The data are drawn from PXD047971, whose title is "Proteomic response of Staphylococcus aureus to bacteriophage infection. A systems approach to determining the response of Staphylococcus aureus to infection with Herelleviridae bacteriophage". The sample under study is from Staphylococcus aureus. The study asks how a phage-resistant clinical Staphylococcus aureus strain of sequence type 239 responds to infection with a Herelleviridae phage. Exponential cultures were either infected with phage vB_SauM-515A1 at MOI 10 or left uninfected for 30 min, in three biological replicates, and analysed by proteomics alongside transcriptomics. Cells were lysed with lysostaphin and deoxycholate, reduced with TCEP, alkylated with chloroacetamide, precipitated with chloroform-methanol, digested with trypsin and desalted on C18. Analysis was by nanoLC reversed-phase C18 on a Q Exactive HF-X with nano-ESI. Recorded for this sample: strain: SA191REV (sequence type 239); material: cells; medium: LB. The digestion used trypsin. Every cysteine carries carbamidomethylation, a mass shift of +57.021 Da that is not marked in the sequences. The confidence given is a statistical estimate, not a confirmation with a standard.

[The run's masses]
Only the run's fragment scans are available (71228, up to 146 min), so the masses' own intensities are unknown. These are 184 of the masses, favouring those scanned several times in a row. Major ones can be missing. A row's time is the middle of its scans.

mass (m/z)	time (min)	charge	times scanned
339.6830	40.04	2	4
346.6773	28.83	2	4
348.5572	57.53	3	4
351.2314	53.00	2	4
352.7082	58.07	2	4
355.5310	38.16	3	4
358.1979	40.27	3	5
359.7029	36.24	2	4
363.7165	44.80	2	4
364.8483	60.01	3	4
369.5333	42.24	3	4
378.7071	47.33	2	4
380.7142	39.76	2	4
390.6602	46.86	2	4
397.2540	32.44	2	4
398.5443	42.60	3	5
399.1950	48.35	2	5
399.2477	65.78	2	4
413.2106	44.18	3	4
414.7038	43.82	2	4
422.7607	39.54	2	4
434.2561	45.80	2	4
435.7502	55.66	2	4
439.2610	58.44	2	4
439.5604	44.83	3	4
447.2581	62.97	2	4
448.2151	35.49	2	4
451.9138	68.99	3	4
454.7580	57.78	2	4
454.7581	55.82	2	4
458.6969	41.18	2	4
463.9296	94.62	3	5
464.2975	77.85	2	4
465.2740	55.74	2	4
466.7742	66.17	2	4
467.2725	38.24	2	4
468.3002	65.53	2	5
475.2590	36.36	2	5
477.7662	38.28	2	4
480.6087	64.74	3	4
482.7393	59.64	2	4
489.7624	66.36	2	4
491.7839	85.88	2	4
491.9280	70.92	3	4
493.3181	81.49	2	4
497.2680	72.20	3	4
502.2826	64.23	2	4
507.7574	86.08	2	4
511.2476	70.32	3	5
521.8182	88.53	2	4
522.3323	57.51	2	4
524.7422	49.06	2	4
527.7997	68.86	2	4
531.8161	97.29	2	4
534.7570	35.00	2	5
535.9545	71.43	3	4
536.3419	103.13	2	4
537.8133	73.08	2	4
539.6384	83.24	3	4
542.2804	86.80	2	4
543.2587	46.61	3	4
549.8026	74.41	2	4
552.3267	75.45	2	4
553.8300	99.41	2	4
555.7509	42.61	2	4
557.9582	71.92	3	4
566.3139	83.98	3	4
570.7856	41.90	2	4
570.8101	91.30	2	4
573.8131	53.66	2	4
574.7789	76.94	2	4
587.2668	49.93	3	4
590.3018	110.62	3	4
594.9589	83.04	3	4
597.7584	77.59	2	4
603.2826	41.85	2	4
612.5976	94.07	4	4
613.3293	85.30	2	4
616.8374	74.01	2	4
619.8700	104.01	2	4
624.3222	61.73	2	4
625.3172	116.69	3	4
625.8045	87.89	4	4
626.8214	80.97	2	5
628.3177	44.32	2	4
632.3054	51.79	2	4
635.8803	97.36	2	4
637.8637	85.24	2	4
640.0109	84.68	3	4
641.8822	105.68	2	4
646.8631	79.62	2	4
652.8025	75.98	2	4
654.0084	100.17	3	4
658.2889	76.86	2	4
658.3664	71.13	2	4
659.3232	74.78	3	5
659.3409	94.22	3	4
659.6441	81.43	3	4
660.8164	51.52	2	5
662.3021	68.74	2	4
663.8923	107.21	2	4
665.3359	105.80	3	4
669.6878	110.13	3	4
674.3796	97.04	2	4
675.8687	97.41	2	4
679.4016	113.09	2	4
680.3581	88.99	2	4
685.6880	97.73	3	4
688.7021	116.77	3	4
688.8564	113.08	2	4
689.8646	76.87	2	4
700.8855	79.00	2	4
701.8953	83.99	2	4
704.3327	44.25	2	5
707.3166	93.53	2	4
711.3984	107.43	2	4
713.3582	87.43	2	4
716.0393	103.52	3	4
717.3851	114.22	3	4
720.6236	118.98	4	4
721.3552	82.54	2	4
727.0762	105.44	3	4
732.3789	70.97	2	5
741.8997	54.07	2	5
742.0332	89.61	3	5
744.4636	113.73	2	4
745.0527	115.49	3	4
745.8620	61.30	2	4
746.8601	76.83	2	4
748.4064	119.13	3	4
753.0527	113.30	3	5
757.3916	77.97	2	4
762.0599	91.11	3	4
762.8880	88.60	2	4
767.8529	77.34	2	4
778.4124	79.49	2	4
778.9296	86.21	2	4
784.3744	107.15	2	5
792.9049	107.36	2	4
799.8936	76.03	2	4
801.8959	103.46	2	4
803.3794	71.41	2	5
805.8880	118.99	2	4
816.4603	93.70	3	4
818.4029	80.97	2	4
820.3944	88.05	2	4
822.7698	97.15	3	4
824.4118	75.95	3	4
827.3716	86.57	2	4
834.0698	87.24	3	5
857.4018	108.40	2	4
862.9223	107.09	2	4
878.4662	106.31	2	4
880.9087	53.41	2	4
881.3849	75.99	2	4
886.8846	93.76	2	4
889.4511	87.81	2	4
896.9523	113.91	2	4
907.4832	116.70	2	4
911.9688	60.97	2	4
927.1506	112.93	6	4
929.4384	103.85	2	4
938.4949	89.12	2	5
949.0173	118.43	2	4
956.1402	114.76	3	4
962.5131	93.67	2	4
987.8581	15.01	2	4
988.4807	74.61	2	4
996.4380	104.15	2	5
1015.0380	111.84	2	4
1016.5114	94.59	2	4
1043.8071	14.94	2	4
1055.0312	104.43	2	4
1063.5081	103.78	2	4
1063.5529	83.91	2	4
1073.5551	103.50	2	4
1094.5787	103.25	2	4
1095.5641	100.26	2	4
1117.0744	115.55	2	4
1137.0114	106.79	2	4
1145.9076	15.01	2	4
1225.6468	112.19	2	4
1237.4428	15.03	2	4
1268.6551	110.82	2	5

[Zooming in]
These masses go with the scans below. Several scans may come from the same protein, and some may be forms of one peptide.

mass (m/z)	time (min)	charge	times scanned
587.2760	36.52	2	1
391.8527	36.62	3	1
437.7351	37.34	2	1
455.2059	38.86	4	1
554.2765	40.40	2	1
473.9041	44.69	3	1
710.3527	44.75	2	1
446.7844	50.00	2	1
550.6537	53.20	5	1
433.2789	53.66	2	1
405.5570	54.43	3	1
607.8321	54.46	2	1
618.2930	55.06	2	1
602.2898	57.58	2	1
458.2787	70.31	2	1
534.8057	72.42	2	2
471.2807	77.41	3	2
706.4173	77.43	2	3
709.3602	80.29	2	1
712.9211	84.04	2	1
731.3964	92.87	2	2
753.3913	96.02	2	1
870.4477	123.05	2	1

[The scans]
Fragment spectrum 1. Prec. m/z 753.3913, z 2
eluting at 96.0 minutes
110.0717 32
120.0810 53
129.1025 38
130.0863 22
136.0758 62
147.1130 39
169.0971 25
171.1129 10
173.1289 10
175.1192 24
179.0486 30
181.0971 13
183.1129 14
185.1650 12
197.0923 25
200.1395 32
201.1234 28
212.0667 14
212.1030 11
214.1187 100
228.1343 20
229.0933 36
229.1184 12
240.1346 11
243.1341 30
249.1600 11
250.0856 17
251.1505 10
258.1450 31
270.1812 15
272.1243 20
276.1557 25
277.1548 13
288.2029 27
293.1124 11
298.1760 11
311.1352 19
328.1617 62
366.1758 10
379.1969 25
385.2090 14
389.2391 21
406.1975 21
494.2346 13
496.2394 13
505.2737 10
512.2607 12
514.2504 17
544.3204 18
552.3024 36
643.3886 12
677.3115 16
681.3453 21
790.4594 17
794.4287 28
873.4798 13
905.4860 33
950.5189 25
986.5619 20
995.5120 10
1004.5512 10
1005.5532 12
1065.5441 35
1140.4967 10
Matches:
1. VNNIDGVLEYIEK 0.90
From: DNA ligase (ligA, Q9AIU7)
What each peak is: 214.1187 is b2 | 136.0758 is imm Y | 328.1617 is b3 | 147.1130 is y1 | 129.1025 is y1-H2O | 552.3024 is y4 | 1065.5441 is y9 | 258.1450 is y2-H2O | 794.4287 is y6 | 276.1557 is y2 | 197.0923 is b2-NH3 | 950.5189 is y8 | 130.0863 is y1-NH3 | 681.3453 is y5 | 389.2391 is y3 | 406.1975 is internal LEY | 272.1243 is internal DGV | 311.1352 is b3-NH3 | 270.1812 is internal GVL | 385.2090 is internal IDGV

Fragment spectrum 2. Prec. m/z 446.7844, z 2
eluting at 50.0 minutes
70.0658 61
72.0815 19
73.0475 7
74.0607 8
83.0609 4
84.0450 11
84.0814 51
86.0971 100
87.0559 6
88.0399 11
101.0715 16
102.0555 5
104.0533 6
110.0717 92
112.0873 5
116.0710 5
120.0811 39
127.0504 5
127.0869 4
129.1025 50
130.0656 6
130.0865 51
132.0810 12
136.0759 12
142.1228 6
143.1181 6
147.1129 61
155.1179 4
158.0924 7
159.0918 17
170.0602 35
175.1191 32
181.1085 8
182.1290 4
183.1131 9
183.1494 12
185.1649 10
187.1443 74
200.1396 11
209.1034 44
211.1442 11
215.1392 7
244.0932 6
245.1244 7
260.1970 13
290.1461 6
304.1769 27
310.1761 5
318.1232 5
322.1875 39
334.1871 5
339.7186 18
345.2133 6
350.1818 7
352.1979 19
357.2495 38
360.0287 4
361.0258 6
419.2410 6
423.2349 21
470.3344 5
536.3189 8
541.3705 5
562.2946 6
Matches:
1. TIHAIPLK 0.99
From: DNA ligase (ligA, Q9AIU7)
What each peak is: 86.0971 is imm L/I | 110.0717 is imm H | 187.1443 is a2 | 147.1129 is y1 | 70.0658 is imm P | 84.0814 is imm K-NH3 | 130.0865 is y1-NH3 | 129.1025 is y1-H2O | 209.1034 is internal HA | 322.1875 is internal IHA | 357.2495 is y3 | 423.2349 is b4 | 352.1979 is b3 | 339.7186 is y6(2+) | 260.1970 is y2 | 183.1494 is internal IP-CO | 211.1442 is internal IP | 181.1085 is internal HA-CO | 74.0607 is a1 | 536.3189 is b5 | 215.1392 is b2 | 419.2410 is internal HAIP | 334.1871 is b3-H2O | 541.3705 is y5 | 470.3344 is y4

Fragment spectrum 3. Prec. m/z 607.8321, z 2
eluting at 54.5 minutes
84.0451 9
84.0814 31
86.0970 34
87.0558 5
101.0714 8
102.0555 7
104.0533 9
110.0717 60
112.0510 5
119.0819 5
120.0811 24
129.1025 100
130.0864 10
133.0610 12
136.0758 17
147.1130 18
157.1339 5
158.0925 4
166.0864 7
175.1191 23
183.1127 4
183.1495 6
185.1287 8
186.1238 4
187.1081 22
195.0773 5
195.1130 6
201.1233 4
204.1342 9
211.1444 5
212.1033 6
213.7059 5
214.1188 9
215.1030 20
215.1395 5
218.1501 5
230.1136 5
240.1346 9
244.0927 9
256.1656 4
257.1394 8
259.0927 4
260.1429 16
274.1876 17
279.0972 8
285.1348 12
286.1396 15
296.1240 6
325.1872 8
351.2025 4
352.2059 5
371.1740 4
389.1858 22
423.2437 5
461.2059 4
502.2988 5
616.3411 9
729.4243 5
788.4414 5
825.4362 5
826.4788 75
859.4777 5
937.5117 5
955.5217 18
Matches:
1. MKEPLNVEVR 0.99
From: DNA ligase (ligA, Q9AIU7)
What each peak is: 826.4788 is y7 | 86.0970 is imm L/I | 84.0814 is imm K-NH3 | 175.1191 is y1 | 389.1858 is b3 | 955.5217 is y8 | 274.1876 is y2 | 260.1429 is b2 | 616.3411 is y5 | 84.0451 is imm E-H2O | 104.0533 is imm M | 325.1872 is internal PLN | 102.0555 is imm E | 729.4243 is y6 | 502.2988 is y4 | 937.5117 is y8-H2O | 87.0558 is imm N | 158.0925 is y1-NH3 | 371.1740 is b3-H2O

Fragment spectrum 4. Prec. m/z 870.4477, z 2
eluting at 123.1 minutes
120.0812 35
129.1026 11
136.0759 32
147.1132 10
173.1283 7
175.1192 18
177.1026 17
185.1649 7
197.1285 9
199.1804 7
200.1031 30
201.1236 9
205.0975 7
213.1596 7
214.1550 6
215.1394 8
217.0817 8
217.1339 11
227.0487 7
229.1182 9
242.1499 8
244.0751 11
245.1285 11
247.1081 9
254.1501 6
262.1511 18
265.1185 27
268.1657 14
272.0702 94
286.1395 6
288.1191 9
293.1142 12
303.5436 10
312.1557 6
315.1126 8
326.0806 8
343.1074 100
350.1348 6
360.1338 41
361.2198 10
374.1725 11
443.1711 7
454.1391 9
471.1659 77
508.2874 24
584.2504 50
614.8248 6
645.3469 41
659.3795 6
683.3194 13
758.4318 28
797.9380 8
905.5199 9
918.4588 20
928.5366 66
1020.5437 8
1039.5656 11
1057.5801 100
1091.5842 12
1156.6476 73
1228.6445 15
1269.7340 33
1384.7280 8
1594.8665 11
Matches:
1. CQ[-17.0265]AQLVEGLIHFVSR 0.75
2. something unlisted 0.25
From: DNA ligase (ligA, Q9AIU7), if the peptide is right
What each peak is: 1057.5801 is y9 | 343.1074 is b3 | 272.0702 is b2 | 471.1659 is b4 | 1156.6476 is y10 | 928.5366 is y8 | 584.2504 is b5 | 645.3469 is y5 | 120.0812 is imm F | 1269.7340 is y11 | 200.1031 is internal AQ | 758.4318 is y6 | 508.2874 is y4 | 262.1511 is y2 | 175.1192 is y1 | 683.3194 is b6 | 244.0751 is a2 | 1039.5656 is y9-H2O | 361.2198 is y3 | 454.1391 is b4-NH3 | 229.1182 is internal VE | 201.1236 is internal VE-CO | 242.1499 is internal QL | 315.1126 is a3 | 326.0806 is b3-NH3 | 185.1649 is internal LV-CO | 213.1596 is internal LV | 443.1711 is a4 | 286.1395 is internal VEG | 214.1550 is internal QL-CO

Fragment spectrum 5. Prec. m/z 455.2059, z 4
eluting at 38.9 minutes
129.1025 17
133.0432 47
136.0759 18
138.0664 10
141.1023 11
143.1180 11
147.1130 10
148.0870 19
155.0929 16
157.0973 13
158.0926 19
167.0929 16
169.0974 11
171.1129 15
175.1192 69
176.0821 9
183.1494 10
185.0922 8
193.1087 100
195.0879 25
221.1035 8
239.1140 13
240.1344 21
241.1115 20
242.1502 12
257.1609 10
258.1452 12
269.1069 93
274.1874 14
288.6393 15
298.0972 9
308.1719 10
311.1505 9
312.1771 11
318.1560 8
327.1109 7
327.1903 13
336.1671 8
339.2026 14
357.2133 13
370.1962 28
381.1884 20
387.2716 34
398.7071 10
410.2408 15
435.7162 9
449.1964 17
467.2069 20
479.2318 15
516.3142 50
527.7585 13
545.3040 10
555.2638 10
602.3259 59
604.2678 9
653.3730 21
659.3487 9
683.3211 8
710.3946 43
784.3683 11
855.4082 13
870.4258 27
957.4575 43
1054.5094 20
Matches:
1. HMPTHCPSCGHELVR 0.99
From: DNA ligase (ligA, Q9AIU7)
What each peak is: 269.1069 is b2 | 175.1192 is y1 | 516.3142 is y4 | 133.0432 is imm C(cam) | 710.3946 is y6 | 957.4575 is y8 | 387.2716 is y3 | 870.4258 is y7 | 195.0879 is internal GH | 653.3730 is y5 | 241.1115 is a2 | 1054.5094 is y9 | 467.2069 is b4 | 158.0926 is y1-NH3 | 449.1964 is b4-H2O | 167.0929 is internal GH-CO | 479.2318 is y8(2+) | 274.1874 is y2 | 527.7585 is y9(2+) | 239.1140 is internal TH | 327.1903 is y5(2+) | 157.0973 is internal PS-CO | 257.1609 is y2-NH3 | 298.0972 is internal HC | 435.7162 is y7(2+) | 604.2678 is b5 | 185.0922 is internal PS | 221.1035 is internal TH-H2O | 336.1671 is internal PTH | 318.1560 is internal PTH-H2O

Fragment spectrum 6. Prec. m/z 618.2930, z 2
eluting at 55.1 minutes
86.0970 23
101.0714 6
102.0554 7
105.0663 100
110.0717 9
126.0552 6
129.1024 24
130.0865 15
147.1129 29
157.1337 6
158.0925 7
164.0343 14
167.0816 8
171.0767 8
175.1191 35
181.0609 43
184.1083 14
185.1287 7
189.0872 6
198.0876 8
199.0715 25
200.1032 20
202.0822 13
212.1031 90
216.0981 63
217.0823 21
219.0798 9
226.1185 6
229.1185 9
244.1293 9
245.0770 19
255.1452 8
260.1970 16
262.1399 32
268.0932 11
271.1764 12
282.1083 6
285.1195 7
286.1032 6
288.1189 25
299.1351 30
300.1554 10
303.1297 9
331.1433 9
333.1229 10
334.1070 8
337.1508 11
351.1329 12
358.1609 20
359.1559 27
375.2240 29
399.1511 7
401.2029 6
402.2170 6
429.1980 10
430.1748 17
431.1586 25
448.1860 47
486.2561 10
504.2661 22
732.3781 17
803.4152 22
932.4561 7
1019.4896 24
Matches:
1. SQSEALDELDK with an M+1 precursor 0.99
From: DNA ligase (ligA, Q9AIU7)
What each peak is: 216.0981 is b2 | 262.1399 is y2 | 147.1129 is y1 | 375.2240 is y3 | 199.0715 is b2-NH3 | 288.1189 is internal SEA | 129.1024 is y1-H2O | 1019.4896 is y9 | 86.0970 is imm L/I | 504.2661 is y4 | 803.4152 is y7 | 358.1609 is internal LDE | 732.3781 is y6 | 130.0865 is y1-NH3 | 486.2561 is y4-H2O | 300.1554 is internal ALD | 429.1980 is internal EALD | 244.1293 is y2-H2O | 303.1297 is b3 | 198.0876 is b2-H2O | 285.1195 is b3-H2O | 102.0554 is imm E | 932.4561 is y8 | 401.2029 is internal SEAL | 286.1032 is b3-NH3 | 101.0714 is imm Q

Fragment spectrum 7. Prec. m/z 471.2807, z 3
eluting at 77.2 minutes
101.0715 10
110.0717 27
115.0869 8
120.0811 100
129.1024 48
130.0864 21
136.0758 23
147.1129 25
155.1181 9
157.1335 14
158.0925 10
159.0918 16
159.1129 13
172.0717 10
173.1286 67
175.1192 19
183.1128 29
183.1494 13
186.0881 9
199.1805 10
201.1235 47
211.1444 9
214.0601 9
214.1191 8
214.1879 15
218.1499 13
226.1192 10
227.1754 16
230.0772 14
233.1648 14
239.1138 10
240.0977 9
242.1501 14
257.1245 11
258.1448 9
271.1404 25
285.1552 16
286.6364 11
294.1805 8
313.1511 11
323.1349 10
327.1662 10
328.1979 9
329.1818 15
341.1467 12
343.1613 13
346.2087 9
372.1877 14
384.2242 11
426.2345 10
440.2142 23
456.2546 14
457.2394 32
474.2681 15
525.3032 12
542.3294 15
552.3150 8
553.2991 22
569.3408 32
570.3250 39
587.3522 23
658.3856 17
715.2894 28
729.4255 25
Matches:
1. KVDNLLAAIQQAK 0.99
From: DNA ligase (ligA, Q9AIU7)
What each peak is: 129.1024 is y1-H2O | 201.1235 is y2-NH3 | 570.3250 is b5 | 457.2394 is b4 | 729.4255 is y7 | 147.1129 is y1 | 587.3522 is y5 | 440.2142 is b4-NH3 | 553.2991 is b5-NH3 | 130.0864 is y1-NH3 | 658.3856 is y6 | 542.3294 is a5 | 474.2681 is y4 | 329.1818 is y3-NH3 | 456.2546 is y4-H2O | 218.1499 is y2 | 343.1613 is internal DNL | 525.3032 is b10-NH3(2+) | 384.2242 is internal AAIQ | 101.0715 is imm Q | 328.1979 is y3-H2O | 346.2087 is y3 | 211.1444 is b2-NH3 | 294.1805 is y5(2+) | 552.3150 is b5-H2O

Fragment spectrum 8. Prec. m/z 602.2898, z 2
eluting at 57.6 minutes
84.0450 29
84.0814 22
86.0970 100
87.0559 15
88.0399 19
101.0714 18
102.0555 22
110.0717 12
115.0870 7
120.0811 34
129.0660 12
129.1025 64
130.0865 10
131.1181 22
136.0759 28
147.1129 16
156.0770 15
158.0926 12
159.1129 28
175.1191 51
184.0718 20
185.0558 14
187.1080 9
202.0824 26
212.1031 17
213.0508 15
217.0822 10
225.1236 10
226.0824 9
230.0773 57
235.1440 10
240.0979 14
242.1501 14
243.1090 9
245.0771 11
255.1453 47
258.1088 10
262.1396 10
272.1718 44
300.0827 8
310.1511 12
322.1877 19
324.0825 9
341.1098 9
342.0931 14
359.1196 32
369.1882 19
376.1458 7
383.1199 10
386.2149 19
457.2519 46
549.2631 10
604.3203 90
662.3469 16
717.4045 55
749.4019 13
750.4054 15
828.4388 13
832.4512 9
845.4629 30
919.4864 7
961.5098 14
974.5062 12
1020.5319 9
Matches:
1. NDEQLFANPR 0.99
From: DNA ligase (ligA, Q9AIU7)
What each peak is: 86.0970 is imm L/I | 604.3203 is y5 | 230.0773 is b2 | 717.4045 is y6 | 175.1191 is y1 | 255.1453 is y2-NH3 | 457.2519 is y4 | 272.1718 is y2 | 120.0811 is imm F | 359.1196 is b3 | 845.4629 is y7 | 84.0450 is imm E-H2O | 202.0824 is a2 | 102.0555 is imm E | 88.0399 is imm D | 369.1882 is y3-NH3 | 386.2149 is y3 | 101.0714 is imm Q | 212.1031 is internal NP | 213.0508 is b2-NH3 | 87.0559 is a1 | 342.0931 is b3-NH3 | 240.0979 is internal EQ-H2O | 242.1501 is internal QL | 828.4388 is y7-NH3 | 158.0926 is y1-NH3 | 974.5062 is y8 | 245.0771 is internal DE | 217.0822 is internal DE-CO | 258.1088 is internal EQ | 341.1098 is b3-H2O

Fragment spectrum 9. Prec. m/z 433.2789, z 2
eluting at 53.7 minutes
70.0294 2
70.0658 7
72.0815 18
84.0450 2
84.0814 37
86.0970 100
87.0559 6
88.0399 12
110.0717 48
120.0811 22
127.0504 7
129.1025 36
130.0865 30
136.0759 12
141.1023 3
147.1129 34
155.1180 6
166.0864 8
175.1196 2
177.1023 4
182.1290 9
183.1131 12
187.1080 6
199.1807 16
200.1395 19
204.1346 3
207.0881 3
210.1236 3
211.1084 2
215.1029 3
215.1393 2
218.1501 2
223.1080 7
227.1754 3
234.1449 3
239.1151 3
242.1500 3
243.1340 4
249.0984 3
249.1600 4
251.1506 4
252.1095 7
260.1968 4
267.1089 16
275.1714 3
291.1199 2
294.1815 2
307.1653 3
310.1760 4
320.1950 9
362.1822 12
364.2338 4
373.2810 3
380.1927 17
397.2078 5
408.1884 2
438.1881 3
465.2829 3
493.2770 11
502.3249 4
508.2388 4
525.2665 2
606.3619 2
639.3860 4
Matches:
1. LLHELIK 0.90
From: DNA ligase (ligA, Q9AIU7)
What each peak is: 86.0970 is imm L/I | 110.0717 is imm H | 84.0814 is imm K-NH3 | 129.1025 is y1-H2O | 147.1129 is y1 | 130.0865 is y1-NH3 | 380.1927 is internal LHE | 199.1807 is a2 | 267.1089 is internal HE | 362.1822 is internal LHE-H2O | 493.2770 is b4 | 320.1950 is y5(2+) | 251.1506 is internal LH | 243.1340 is internal EL | 260.1968 is y2 | 364.2338 is b3 | 639.3860 is y5 | 502.3249 is y4 | 373.2810 is y3 | 239.1151 is internal HE-CO | 465.2829 is a4 | 249.0984 is internal HE-H2O | 227.1754 is b2 | 606.3619 is b5 | 84.0450 is imm E-H2O | 215.1393 is internal EL-CO

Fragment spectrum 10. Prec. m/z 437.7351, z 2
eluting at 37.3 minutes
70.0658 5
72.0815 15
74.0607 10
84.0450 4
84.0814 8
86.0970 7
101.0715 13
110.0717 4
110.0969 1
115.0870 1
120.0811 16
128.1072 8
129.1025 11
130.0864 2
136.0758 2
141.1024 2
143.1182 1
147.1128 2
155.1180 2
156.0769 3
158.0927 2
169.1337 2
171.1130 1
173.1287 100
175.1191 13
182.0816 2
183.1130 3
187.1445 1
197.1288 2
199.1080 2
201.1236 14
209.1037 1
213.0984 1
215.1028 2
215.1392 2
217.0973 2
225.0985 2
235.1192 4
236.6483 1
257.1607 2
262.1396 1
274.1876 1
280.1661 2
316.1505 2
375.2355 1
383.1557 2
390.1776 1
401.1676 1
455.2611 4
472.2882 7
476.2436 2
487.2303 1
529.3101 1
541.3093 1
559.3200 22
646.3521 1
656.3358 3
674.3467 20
Matches:
1. TVDSPTVR 0.99
From: DNA ligase (ligA, Q9AIU7)
What each peak is: 173.1287 is a2 | 559.3200 is y5 | 674.3467 is y6 | 72.0815 is imm V | 201.1236 is b2 | 175.1191 is y1 | 74.0607 is a1 | 472.2882 is y4 | 70.0658 is imm P | 455.2611 is y4-NH3 | 656.3358 is y6-H2O | 183.1130 is b2-H2O | 158.0927 is y1-NH3 | 257.1607 is y2-NH3 | 199.1080 is internal PT | 280.1661 is y5(2+) | 316.1505 is b3 | 215.1028 is internal VD | 274.1876 is y2 | 236.6483 is y4(2+) | 171.1130 is internal PT-CO | 401.1676 is internal DSPT | 541.3093 is y5-H2O | 375.2355 is y3

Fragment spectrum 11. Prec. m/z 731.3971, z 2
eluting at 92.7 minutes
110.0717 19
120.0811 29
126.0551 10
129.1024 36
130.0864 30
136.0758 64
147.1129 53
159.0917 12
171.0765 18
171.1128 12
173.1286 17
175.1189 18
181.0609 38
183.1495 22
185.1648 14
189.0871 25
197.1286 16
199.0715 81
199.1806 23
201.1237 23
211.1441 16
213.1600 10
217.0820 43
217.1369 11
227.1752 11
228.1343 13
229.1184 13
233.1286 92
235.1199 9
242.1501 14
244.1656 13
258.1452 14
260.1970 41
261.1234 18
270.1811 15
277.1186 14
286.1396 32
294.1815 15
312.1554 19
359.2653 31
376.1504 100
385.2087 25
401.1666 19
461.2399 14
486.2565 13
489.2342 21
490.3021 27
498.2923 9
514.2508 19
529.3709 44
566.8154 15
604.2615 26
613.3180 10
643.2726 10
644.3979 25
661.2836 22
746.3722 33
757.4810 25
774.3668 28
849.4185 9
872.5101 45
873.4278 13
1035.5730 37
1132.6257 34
Matches:
1. ESLPYDIDGIVIK 0.99
From: DNA ligase (ligA, Q9AIU7)
What each peak is: 376.1504 is internal PYD | 199.0715 is b2-H2O | 136.0758 is imm Y | 147.1129 is y1 | 872.5101 is y8 | 529.3709 is y5 | 217.0820 is b2 | 260.1970 is y2 | 1035.5730 is y9 | 129.1024 is y1-H2O | 1132.6257 is y10 | 286.1396 is internal IDG | 359.2653 is y3 | 130.0864 is y1-NH3 | 604.2615 is internal PYDID | 757.4810 is y7 | 189.0871 is a2 | 644.3979 is y6 | 385.2087 is internal DGIV | 661.2836 is internal PYDIDG | 489.2342 is internal LPYD | 401.1666 is internal DIDG | 312.1554 is b3-H2O | 566.8154 is y10(2+) | 270.1811 is internal GIV | 461.2399 is internal SLPY

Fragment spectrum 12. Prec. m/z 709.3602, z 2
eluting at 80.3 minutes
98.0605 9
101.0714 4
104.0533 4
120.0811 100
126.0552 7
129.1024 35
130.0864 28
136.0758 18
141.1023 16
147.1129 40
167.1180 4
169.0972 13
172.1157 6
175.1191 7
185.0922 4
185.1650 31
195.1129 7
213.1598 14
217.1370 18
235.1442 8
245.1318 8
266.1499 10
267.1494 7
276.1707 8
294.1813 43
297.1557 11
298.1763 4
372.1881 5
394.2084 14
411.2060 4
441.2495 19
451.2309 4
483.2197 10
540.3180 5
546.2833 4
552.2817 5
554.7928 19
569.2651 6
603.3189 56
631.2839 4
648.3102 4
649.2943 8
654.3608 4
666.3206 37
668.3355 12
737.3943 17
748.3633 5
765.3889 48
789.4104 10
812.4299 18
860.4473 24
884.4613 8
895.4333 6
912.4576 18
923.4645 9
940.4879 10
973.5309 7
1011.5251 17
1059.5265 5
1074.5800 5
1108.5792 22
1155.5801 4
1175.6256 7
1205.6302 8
Matches:
1. YVDGYFVQGLTR 0.90
From: DNA ligase (ligA, Q9AIU7)
What each peak is: 120.0811 is imm F | 136.0758 is imm Y | 245.1318 is b2-H2O | 276.1707 is y2 | 235.1442 is a2 | 175.1191 is y1 | 101.0714 is imm Q | 1155.5801 is y10

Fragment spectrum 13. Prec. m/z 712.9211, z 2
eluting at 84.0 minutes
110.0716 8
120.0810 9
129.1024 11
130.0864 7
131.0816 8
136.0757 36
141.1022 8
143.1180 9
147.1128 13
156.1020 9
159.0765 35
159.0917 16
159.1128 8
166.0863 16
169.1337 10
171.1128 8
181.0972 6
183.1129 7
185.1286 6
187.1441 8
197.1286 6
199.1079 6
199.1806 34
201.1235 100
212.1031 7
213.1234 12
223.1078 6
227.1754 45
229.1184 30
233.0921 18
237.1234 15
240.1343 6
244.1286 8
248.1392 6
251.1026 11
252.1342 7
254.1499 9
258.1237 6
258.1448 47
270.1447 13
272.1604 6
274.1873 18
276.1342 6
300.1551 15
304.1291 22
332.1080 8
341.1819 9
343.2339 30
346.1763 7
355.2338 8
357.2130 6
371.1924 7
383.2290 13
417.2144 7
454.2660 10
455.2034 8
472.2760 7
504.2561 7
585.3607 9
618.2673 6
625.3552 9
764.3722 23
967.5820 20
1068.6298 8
Matches:
1. TGVVTPTAILEPVK 0.99
From: DNA ligase (ligA, Q9AIU7)
What each peak is: 258.1448 is b3 | 159.0765 is b2 | 343.2339 is y3 | 967.5820 is y9 | 270.1447 is internal PTA | 147.1128 is y1 | 383.2290 is internal PTAI | 129.1024 is y1-H2O | 454.2660 is y4-H2O | 625.3552 is internal PTAILE | 585.3607 is y5 | 1068.6298 is y10 | 131.0816 is a2 | 252.1342 is internal PTA-H2O | 130.0864 is y1-NH3 | 472.2760 is y4 | 240.1343 is b3-H2O | 357.2130 is b4
Probable co-eluting peptide: DIAASVGISEDALEPYGHYK, charge 3, m/z 712.34; its peaks: 229.1184 is b2 | 300.1551 is b3 | 371.1924 is b4 | 504.2561 is y4 | 764.3722 is y6

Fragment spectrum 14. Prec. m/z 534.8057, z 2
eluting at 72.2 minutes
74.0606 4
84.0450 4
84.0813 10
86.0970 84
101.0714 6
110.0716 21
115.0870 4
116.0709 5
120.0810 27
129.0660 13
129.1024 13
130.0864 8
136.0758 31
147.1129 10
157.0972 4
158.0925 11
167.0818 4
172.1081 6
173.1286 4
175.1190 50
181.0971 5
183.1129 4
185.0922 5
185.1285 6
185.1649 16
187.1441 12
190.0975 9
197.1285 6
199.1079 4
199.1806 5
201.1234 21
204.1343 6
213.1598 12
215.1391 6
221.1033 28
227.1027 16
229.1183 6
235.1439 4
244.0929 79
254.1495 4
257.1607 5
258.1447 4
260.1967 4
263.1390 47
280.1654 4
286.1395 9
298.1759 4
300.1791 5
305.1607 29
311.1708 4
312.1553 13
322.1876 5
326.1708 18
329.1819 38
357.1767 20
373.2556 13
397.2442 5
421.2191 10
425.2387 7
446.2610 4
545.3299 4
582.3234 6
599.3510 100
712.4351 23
Matches:
1. AGDIIPEVVR 0.99
From: DNA ligase (ligA, Q9AIU7)
What each peak is: 599.3510 is y5 | 86.0970 is imm L/I | 244.0929 is b3 | 175.1190 is y1 | 329.1819 is a4 | 712.4351 is y6 | 201.1234 is internal DI-CO | 357.1767 is b4 | 326.1708 is internal PEV | 227.1027 is internal PE | 129.0660 is b2 | 373.2556 is y3 | 158.0925 is y1-NH3 | 286.1395 is internal GDI | 425.2387 is internal PEVV | 582.3234 is y5-NH3 | 101.0714 is a2 | 229.1183 is internal DI | 300.1791 is y5(2+) | 257.1607 is y2-NH3 | 84.0450 is imm E-H2O | 199.1079 is internal PE-CO

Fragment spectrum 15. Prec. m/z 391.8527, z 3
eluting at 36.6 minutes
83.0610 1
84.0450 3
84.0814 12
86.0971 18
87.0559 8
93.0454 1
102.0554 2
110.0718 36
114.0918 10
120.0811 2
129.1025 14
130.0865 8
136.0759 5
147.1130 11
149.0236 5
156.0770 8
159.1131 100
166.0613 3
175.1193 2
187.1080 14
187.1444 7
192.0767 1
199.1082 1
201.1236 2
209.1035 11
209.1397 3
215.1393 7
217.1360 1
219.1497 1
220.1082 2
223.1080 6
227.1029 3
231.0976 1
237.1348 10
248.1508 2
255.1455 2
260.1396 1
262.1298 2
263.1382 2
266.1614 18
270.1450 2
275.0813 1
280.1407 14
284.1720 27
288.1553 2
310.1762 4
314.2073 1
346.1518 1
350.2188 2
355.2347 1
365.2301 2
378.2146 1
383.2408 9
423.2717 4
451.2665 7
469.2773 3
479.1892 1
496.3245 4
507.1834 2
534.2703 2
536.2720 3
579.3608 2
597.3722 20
Matches:
1. IEEEHPEYK 0.90
From: DNA ligase (ligA, Q9AIU7)
What each peak is: 110.0718 is imm H | 86.0971 is imm L/I | 129.1025 is y1-H2O | 84.0814 is imm K-NH3 | 147.1130 is y1 | 130.0865 is y1-NH3 | 215.1393 is a2 | 136.0759 is imm Y | 310.1762 is y2 | 536.2720 is y4 | 84.0450 is imm E-H2O | 102.0554 is imm E

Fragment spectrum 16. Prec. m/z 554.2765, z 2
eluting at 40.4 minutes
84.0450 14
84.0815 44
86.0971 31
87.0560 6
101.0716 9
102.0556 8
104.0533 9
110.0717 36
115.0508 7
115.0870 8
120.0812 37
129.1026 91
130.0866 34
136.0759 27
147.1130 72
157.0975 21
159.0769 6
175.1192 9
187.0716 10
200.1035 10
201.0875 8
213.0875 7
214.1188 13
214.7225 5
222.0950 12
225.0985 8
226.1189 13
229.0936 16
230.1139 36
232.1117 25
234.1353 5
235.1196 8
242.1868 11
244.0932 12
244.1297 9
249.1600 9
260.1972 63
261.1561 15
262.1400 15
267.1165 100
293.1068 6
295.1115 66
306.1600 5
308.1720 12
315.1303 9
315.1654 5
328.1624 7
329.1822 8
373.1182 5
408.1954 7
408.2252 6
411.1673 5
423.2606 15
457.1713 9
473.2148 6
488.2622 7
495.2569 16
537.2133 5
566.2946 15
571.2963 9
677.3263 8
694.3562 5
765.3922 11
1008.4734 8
Matches:
1. VGGEAQASFNK 0.99
From: DNA ligase (ligA, Q9AIU7)
What each peak is: 129.1026 is a2 | 147.1130 is y1 | 84.0815 is imm K-NH3 | 120.0812 is imm F | 130.0866 is y1-NH3 | 157.0975 is b2 | 495.2569 is y4 | 261.1561 is y2 | 566.2946 is y5 | 84.0450 is imm E-H2O | 214.1188 is b3 | 244.0932 is internal GGE | 765.3922 is y7 | 315.1303 is internal GGEA | 101.0716 is imm Q | 244.1297 is y2-NH3 | 1008.4734 is y10 | 677.3263 is y6-NH3 | 102.0556 is imm E | 408.2252 is y3 | 87.0560 is imm N | 694.3562 is y6

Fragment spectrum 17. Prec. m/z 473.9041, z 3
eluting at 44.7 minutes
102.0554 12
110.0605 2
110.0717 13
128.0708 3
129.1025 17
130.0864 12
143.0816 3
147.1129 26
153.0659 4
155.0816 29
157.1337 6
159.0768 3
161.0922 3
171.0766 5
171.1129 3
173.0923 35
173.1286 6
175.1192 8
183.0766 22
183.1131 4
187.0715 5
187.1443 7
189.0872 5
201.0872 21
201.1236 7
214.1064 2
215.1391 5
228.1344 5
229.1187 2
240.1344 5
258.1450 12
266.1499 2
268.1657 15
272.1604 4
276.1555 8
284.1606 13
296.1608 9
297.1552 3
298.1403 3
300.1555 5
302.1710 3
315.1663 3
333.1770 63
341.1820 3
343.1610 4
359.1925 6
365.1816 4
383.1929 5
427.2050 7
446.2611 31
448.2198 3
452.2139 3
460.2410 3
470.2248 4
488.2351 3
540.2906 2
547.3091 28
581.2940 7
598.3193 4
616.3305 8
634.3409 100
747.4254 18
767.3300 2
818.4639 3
Matches:
1. ASLHNEDLIHDR 0.90
From: DNA ligase (ligA, Q9AIU7)
What each peak is: 110.0717 is imm H | 102.0554 is imm E | 175.1192 is y1 | 427.2050 is y3 | 272.1604 is b3 | 159.0768 is b2 | 540.2906 is y4 | 214.1064 is y3(2+) | 767.3300 is b7
Probable co-eluting peptide: EAISTIGEK, charge 2, m/z 474.26; its peaks: 147.1129 is y1 | 201.0872 is b2 | 276.1555 is y2 | 333.1770 is y3 | 446.2611 is y4 | 547.3091 is y5 | 634.3409 is y6 | 747.4254 is y7 | 818.4639 is y8

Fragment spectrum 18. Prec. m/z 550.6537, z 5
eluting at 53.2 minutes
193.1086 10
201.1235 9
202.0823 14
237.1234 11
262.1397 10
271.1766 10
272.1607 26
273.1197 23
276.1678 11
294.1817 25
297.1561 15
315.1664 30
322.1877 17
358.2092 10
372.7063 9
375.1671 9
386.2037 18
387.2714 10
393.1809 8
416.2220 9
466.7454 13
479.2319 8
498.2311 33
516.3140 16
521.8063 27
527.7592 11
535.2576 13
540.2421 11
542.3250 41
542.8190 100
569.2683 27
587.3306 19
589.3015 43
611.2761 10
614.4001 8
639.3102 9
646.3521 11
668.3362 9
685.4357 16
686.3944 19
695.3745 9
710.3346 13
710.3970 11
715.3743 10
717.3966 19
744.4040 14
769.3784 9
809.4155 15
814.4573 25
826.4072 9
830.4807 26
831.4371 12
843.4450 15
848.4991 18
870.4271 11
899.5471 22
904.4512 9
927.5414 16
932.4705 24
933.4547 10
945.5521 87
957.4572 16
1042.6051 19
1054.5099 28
Against scan 5, this peptide measures about 931.44 Da heavier. The peaks in common include that scan's y3, y4, y6, y7, y8, y8(2+), y9 and y9(2+).
Matches:
1. RPEDAVTYHMPTHCPSCGHELVR 0.99
From: DNA ligase (ligA, Q9AIU7)
What each peak is: 498.2311 is b4 | 1054.5099 is y9 | 569.2683 is b5 | 957.4572 is y8 | 516.3140 is y4 | 535.2576 is b9(2+) | 870.4271 is y7 | 527.7592 is y9(2+) | 710.3970 is y6 | 387.2714 is y3 | 668.3362 is b6 | 769.3784 is b7 | 479.2319 is y8(2+)
Probable co-eluting peptide: RPYAVVQLR, charge 2, m/z 551.33; its peaks: 587.3306 is b5 | 614.4001 is y5 | 685.4357 is y6 | 686.3944 is b6 | 814.4573 is b7 | 848.4991 is y7 | 927.5414 is b8 | 945.5521 is y8

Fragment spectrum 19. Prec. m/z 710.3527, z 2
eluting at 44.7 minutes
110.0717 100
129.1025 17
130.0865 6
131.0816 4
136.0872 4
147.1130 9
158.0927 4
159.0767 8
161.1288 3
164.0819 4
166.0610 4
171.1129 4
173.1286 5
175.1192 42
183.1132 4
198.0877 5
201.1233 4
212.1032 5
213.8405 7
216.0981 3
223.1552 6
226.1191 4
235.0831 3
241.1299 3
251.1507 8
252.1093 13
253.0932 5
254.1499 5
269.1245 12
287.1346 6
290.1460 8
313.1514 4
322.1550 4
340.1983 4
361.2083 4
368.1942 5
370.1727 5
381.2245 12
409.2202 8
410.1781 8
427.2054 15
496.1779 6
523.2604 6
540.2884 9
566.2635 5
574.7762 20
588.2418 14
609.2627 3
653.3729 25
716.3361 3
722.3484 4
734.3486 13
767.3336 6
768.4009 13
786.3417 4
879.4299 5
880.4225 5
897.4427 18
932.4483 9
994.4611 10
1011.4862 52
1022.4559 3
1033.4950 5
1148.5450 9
Same neutral mass as scan 17, in a different charge state and at about the same time. Recurring here: that scan's b2, b7, y1, y3 and y4.
Matches:
1. ASLHNEDLIHDR 0.99
From: DNA ligase (ligA, Q9AIU7)
What each peak is: 110.0717 is imm H | 1011.4862 is y8 | 175.1192 is y1 | 653.3729 is y5 | 574.7762 is y9(2+) | 897.4427 is y7 | 427.2054 is y3 | 768.4009 is y6 | 252.1093 is internal HN | 381.2245 is a4 | 994.4611 is y8-NH3 | 540.2884 is y4 | 1148.5450 is y9 | 251.1507 is internal LH | 409.2202 is b4 | 290.1460 is y2 | 410.1781 is y3-NH3 | 159.0767 is b2 | 223.1552 is internal LH-CO | 767.3336 is b7 | 523.2604 is b5 | 496.1779 is internal HNED | 566.2635 is y9-NH3(2+) | 173.1286 is internal SL-CO | 253.0932 is internal HD | 879.4299 is y7-H2O | 254.1499 is b3-H2O | 880.4225 is b8 | 158.0927 is y1-NH3 | 201.1233 is internal SL | 131.0816 is a2 | 183.1132 is internal SL-H2O

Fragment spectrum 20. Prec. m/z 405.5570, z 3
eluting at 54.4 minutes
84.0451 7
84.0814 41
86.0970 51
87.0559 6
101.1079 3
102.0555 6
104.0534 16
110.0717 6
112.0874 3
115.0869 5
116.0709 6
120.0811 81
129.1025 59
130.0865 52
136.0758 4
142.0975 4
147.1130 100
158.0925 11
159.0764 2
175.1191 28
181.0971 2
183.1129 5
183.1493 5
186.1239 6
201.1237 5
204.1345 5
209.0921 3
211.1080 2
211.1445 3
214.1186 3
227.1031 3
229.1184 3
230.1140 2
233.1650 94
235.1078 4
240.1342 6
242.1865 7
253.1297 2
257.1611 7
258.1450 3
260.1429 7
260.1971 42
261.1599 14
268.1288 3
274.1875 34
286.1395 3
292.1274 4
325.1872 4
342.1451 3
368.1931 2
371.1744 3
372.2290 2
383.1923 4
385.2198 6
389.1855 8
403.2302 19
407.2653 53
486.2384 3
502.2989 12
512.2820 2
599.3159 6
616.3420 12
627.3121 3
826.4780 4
Same neutral mass as scan 3, at another charge and at about the same time. Shared peaks include scan 3's b2, b3, y1, y2, y4, y5 and y7.
Matches:
1. MKEPLNVEVR 0.99
From: DNA ligase (ligA, Q9AIU7)
What each peak is: 86.0970 is imm L/I | 84.0814 is imm K-NH3 | 274.1875 is y2 | 175.1191 is y1 | 403.2302 is y3 | 104.0534 is imm M | 502.2989 is y4 | 616.3420 is y5 | 158.0925 is y1-NH3 | 389.1855 is b3 | 84.0451 is imm E-H2O | 260.1429 is b2 | 257.1611 is y2-NH3 | 385.2198 is y3-H2O | 102.0555 is imm E | 87.0559 is imm N | 325.1872 is internal PLN | 826.4780 is y7 | 235.1078 is b4-NH3(2+) | 101.1079 is imm K | 371.1744 is b3-H2O | 112.0874 is imm R-NH3 | 486.2384 is b4

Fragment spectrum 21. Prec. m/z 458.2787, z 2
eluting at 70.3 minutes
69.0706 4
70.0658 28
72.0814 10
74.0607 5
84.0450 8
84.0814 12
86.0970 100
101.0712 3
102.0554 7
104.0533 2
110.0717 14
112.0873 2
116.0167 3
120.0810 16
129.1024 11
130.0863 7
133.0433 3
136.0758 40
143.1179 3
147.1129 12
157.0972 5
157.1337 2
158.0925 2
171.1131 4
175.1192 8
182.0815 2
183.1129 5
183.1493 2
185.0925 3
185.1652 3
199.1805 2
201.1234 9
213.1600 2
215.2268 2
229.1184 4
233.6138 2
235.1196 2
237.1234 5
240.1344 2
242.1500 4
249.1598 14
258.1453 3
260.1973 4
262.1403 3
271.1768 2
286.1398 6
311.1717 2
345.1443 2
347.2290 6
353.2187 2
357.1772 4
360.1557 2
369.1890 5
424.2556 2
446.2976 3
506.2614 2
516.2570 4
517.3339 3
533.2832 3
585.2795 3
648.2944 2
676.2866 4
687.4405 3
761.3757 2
Matches:
1. IDGLAVSLK 0.99
From: DNA ligase (ligA, Q9AIU7)
What each peak is: 86.0970 is imm L/I | 147.1129 is y1 | 84.0814 is imm K-NH3 | 129.1024 is y1-H2O | 72.0814 is imm V | 201.1234 is a2 | 130.0863 is y1-NH3 | 286.1398 is b3 | 347.2290 is y3 | 229.1184 is b2 | 242.1500 is internal GLA | 357.1772 is internal DGLA | 260.1973 is y2 | 446.2976 is y4 | 517.3339 is y5 | 687.4405 is y7 | 258.1453 is a3

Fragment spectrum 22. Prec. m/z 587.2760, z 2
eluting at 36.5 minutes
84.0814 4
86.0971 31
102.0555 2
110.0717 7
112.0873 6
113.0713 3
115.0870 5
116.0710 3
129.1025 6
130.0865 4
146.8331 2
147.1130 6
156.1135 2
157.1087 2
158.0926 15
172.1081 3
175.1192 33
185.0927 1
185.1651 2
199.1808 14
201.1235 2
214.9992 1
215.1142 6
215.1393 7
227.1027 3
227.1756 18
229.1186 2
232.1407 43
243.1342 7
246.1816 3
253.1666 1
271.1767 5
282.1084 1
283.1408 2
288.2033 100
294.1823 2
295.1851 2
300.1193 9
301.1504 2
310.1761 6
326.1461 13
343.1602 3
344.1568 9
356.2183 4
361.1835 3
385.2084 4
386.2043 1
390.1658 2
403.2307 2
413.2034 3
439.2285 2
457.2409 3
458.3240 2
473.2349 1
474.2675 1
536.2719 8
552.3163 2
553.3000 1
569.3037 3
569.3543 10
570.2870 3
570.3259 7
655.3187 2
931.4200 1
Same neutral mass as scan 15, in a different charge state and at about the same time. The peaks in common include scan 15's y1, y2 and y4.
Matches:
1. IEEEHPEYK 0.99
From: DNA ligase (ligA, Q9AIU7)
What each peak is: 86.0971 is imm L/I | 536.2719 is y4 | 215.1393 is a2 | 110.0717 is imm H | 243.1342 is b2 | 147.1130 is y1 | 310.1761 is y2 | 129.1025 is y1-H2O | 84.0814 is imm K-NH3 | 130.0865 is y1-NH3 | 102.0555 is imm E | 655.3187 is y5-H2O | 931.4200 is y7

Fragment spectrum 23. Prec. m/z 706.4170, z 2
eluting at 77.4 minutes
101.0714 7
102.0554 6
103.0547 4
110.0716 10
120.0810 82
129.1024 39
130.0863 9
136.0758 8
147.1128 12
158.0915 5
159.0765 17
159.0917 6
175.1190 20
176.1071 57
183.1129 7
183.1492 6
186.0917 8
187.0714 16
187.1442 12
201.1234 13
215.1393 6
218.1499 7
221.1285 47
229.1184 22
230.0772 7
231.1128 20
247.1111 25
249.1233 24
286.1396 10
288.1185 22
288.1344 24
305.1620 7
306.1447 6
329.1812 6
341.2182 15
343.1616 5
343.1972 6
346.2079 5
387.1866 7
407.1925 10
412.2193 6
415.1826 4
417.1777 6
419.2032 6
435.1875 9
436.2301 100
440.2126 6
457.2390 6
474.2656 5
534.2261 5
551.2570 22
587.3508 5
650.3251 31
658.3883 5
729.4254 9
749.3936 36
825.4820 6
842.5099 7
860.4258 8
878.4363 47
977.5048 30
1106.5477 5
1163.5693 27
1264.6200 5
The same neutral mass as scan 7, at another charge and at about the same time. The peaks in common include scan 7's b4, y1, y2, y3, y4, y5, y6 and y7.
Matches:
1. KVDNLLAAIQQAK 0.90
From: DNA ligase (ligA, Q9AIU7)
What each peak is: 129.1024 is y1-H2O | 201.1234 is y2-NH3 | 147.1128 is y1 | 729.4254 is y7 | 130.0863 is y1-NH3 | 842.5099 is y8 | 218.1499 is y2 | 101.0714 is imm Q | 457.2390 is b4 | 825.4820 is b8 | 440.2126 is b4-NH3 | 343.1972 is b3 | 329.1812 is y3-NH3 | 346.2079 is y3 | 474.2656 is y4 | 658.3883 is y6 | 587.3508 is y5
Probable co-eluting peptide: FTGEVEVVDGGFR, charge 2, m/z 706.35; its peaks: 175.1190 is y1 | 249.1233 is b2 | 306.1447 is b3 | 435.1875 is b4 | 436.2301 is y4 | 551.2570 is y5 | 650.3251 is y6 | 749.3936 is y7 | 878.4363 is y8 | 977.5048 is y9 | 1106.5477 is y10 | 1163.5693 is y11 | 1264.6200 is y12

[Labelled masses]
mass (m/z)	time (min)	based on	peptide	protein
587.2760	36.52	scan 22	IEEEHPEYK	ligA
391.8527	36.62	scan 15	IEEEHPEYK	ligA
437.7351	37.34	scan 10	TVDSPTVR	ligA
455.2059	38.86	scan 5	HMPTHCPSCGHELVR	ligA
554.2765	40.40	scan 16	VGGEAQASFNK	ligA
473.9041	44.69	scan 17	ASLHNEDLIHDR	ligA
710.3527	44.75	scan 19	ASLHNEDLIHDR	ligA
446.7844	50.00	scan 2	TIHAIPLK	ligA
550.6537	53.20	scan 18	RPEDAVTYHMPTHCPSCGHELVR	ligA
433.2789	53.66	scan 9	LLHELIK	ligA
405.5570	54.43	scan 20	MKEPLNVEVR	ligA
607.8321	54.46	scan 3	MKEPLNVEVR	ligA
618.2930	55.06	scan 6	SQSEALDELDK with an M+1 precursor	ligA
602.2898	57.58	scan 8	NDEQLFANPR	ligA
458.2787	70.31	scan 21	IDGLAVSLK	ligA
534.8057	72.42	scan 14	AGDIIPEVVR	ligA
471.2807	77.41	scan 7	KVDNLLAAIQQAK	ligA
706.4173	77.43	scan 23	KVDNLLAAIQQAK	ligA
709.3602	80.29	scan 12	YVDGYFVQGLTR	ligA
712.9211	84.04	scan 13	TGVVTPTAILEPVK	ligA
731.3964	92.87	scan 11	ESLPYDIDGIVIK	ligA
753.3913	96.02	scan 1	VNNIDGVLEYIEK	ligA
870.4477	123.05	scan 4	CQ[-17.0265]AQLVEGLIHFVSR (uncertain)	ligA, if the peptide is right

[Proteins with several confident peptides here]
- Scans 1, 2, 3, 5, 6, 7, 8, 9, 10, 11, 12, 13, 14, 15, 16, 17, 18, 19, 20, 21, 22 and 23: 18 peptides of DNA ligase (ligA, Q9AIU7). These scans cover residues 38-72, 113-133, 148-165, 185-194, 231-241, 253-265, 271-283, 327-340, 349-360, 373-382, 388-410 and 484-496 of its 667 residues. Scan 4 may belong here too.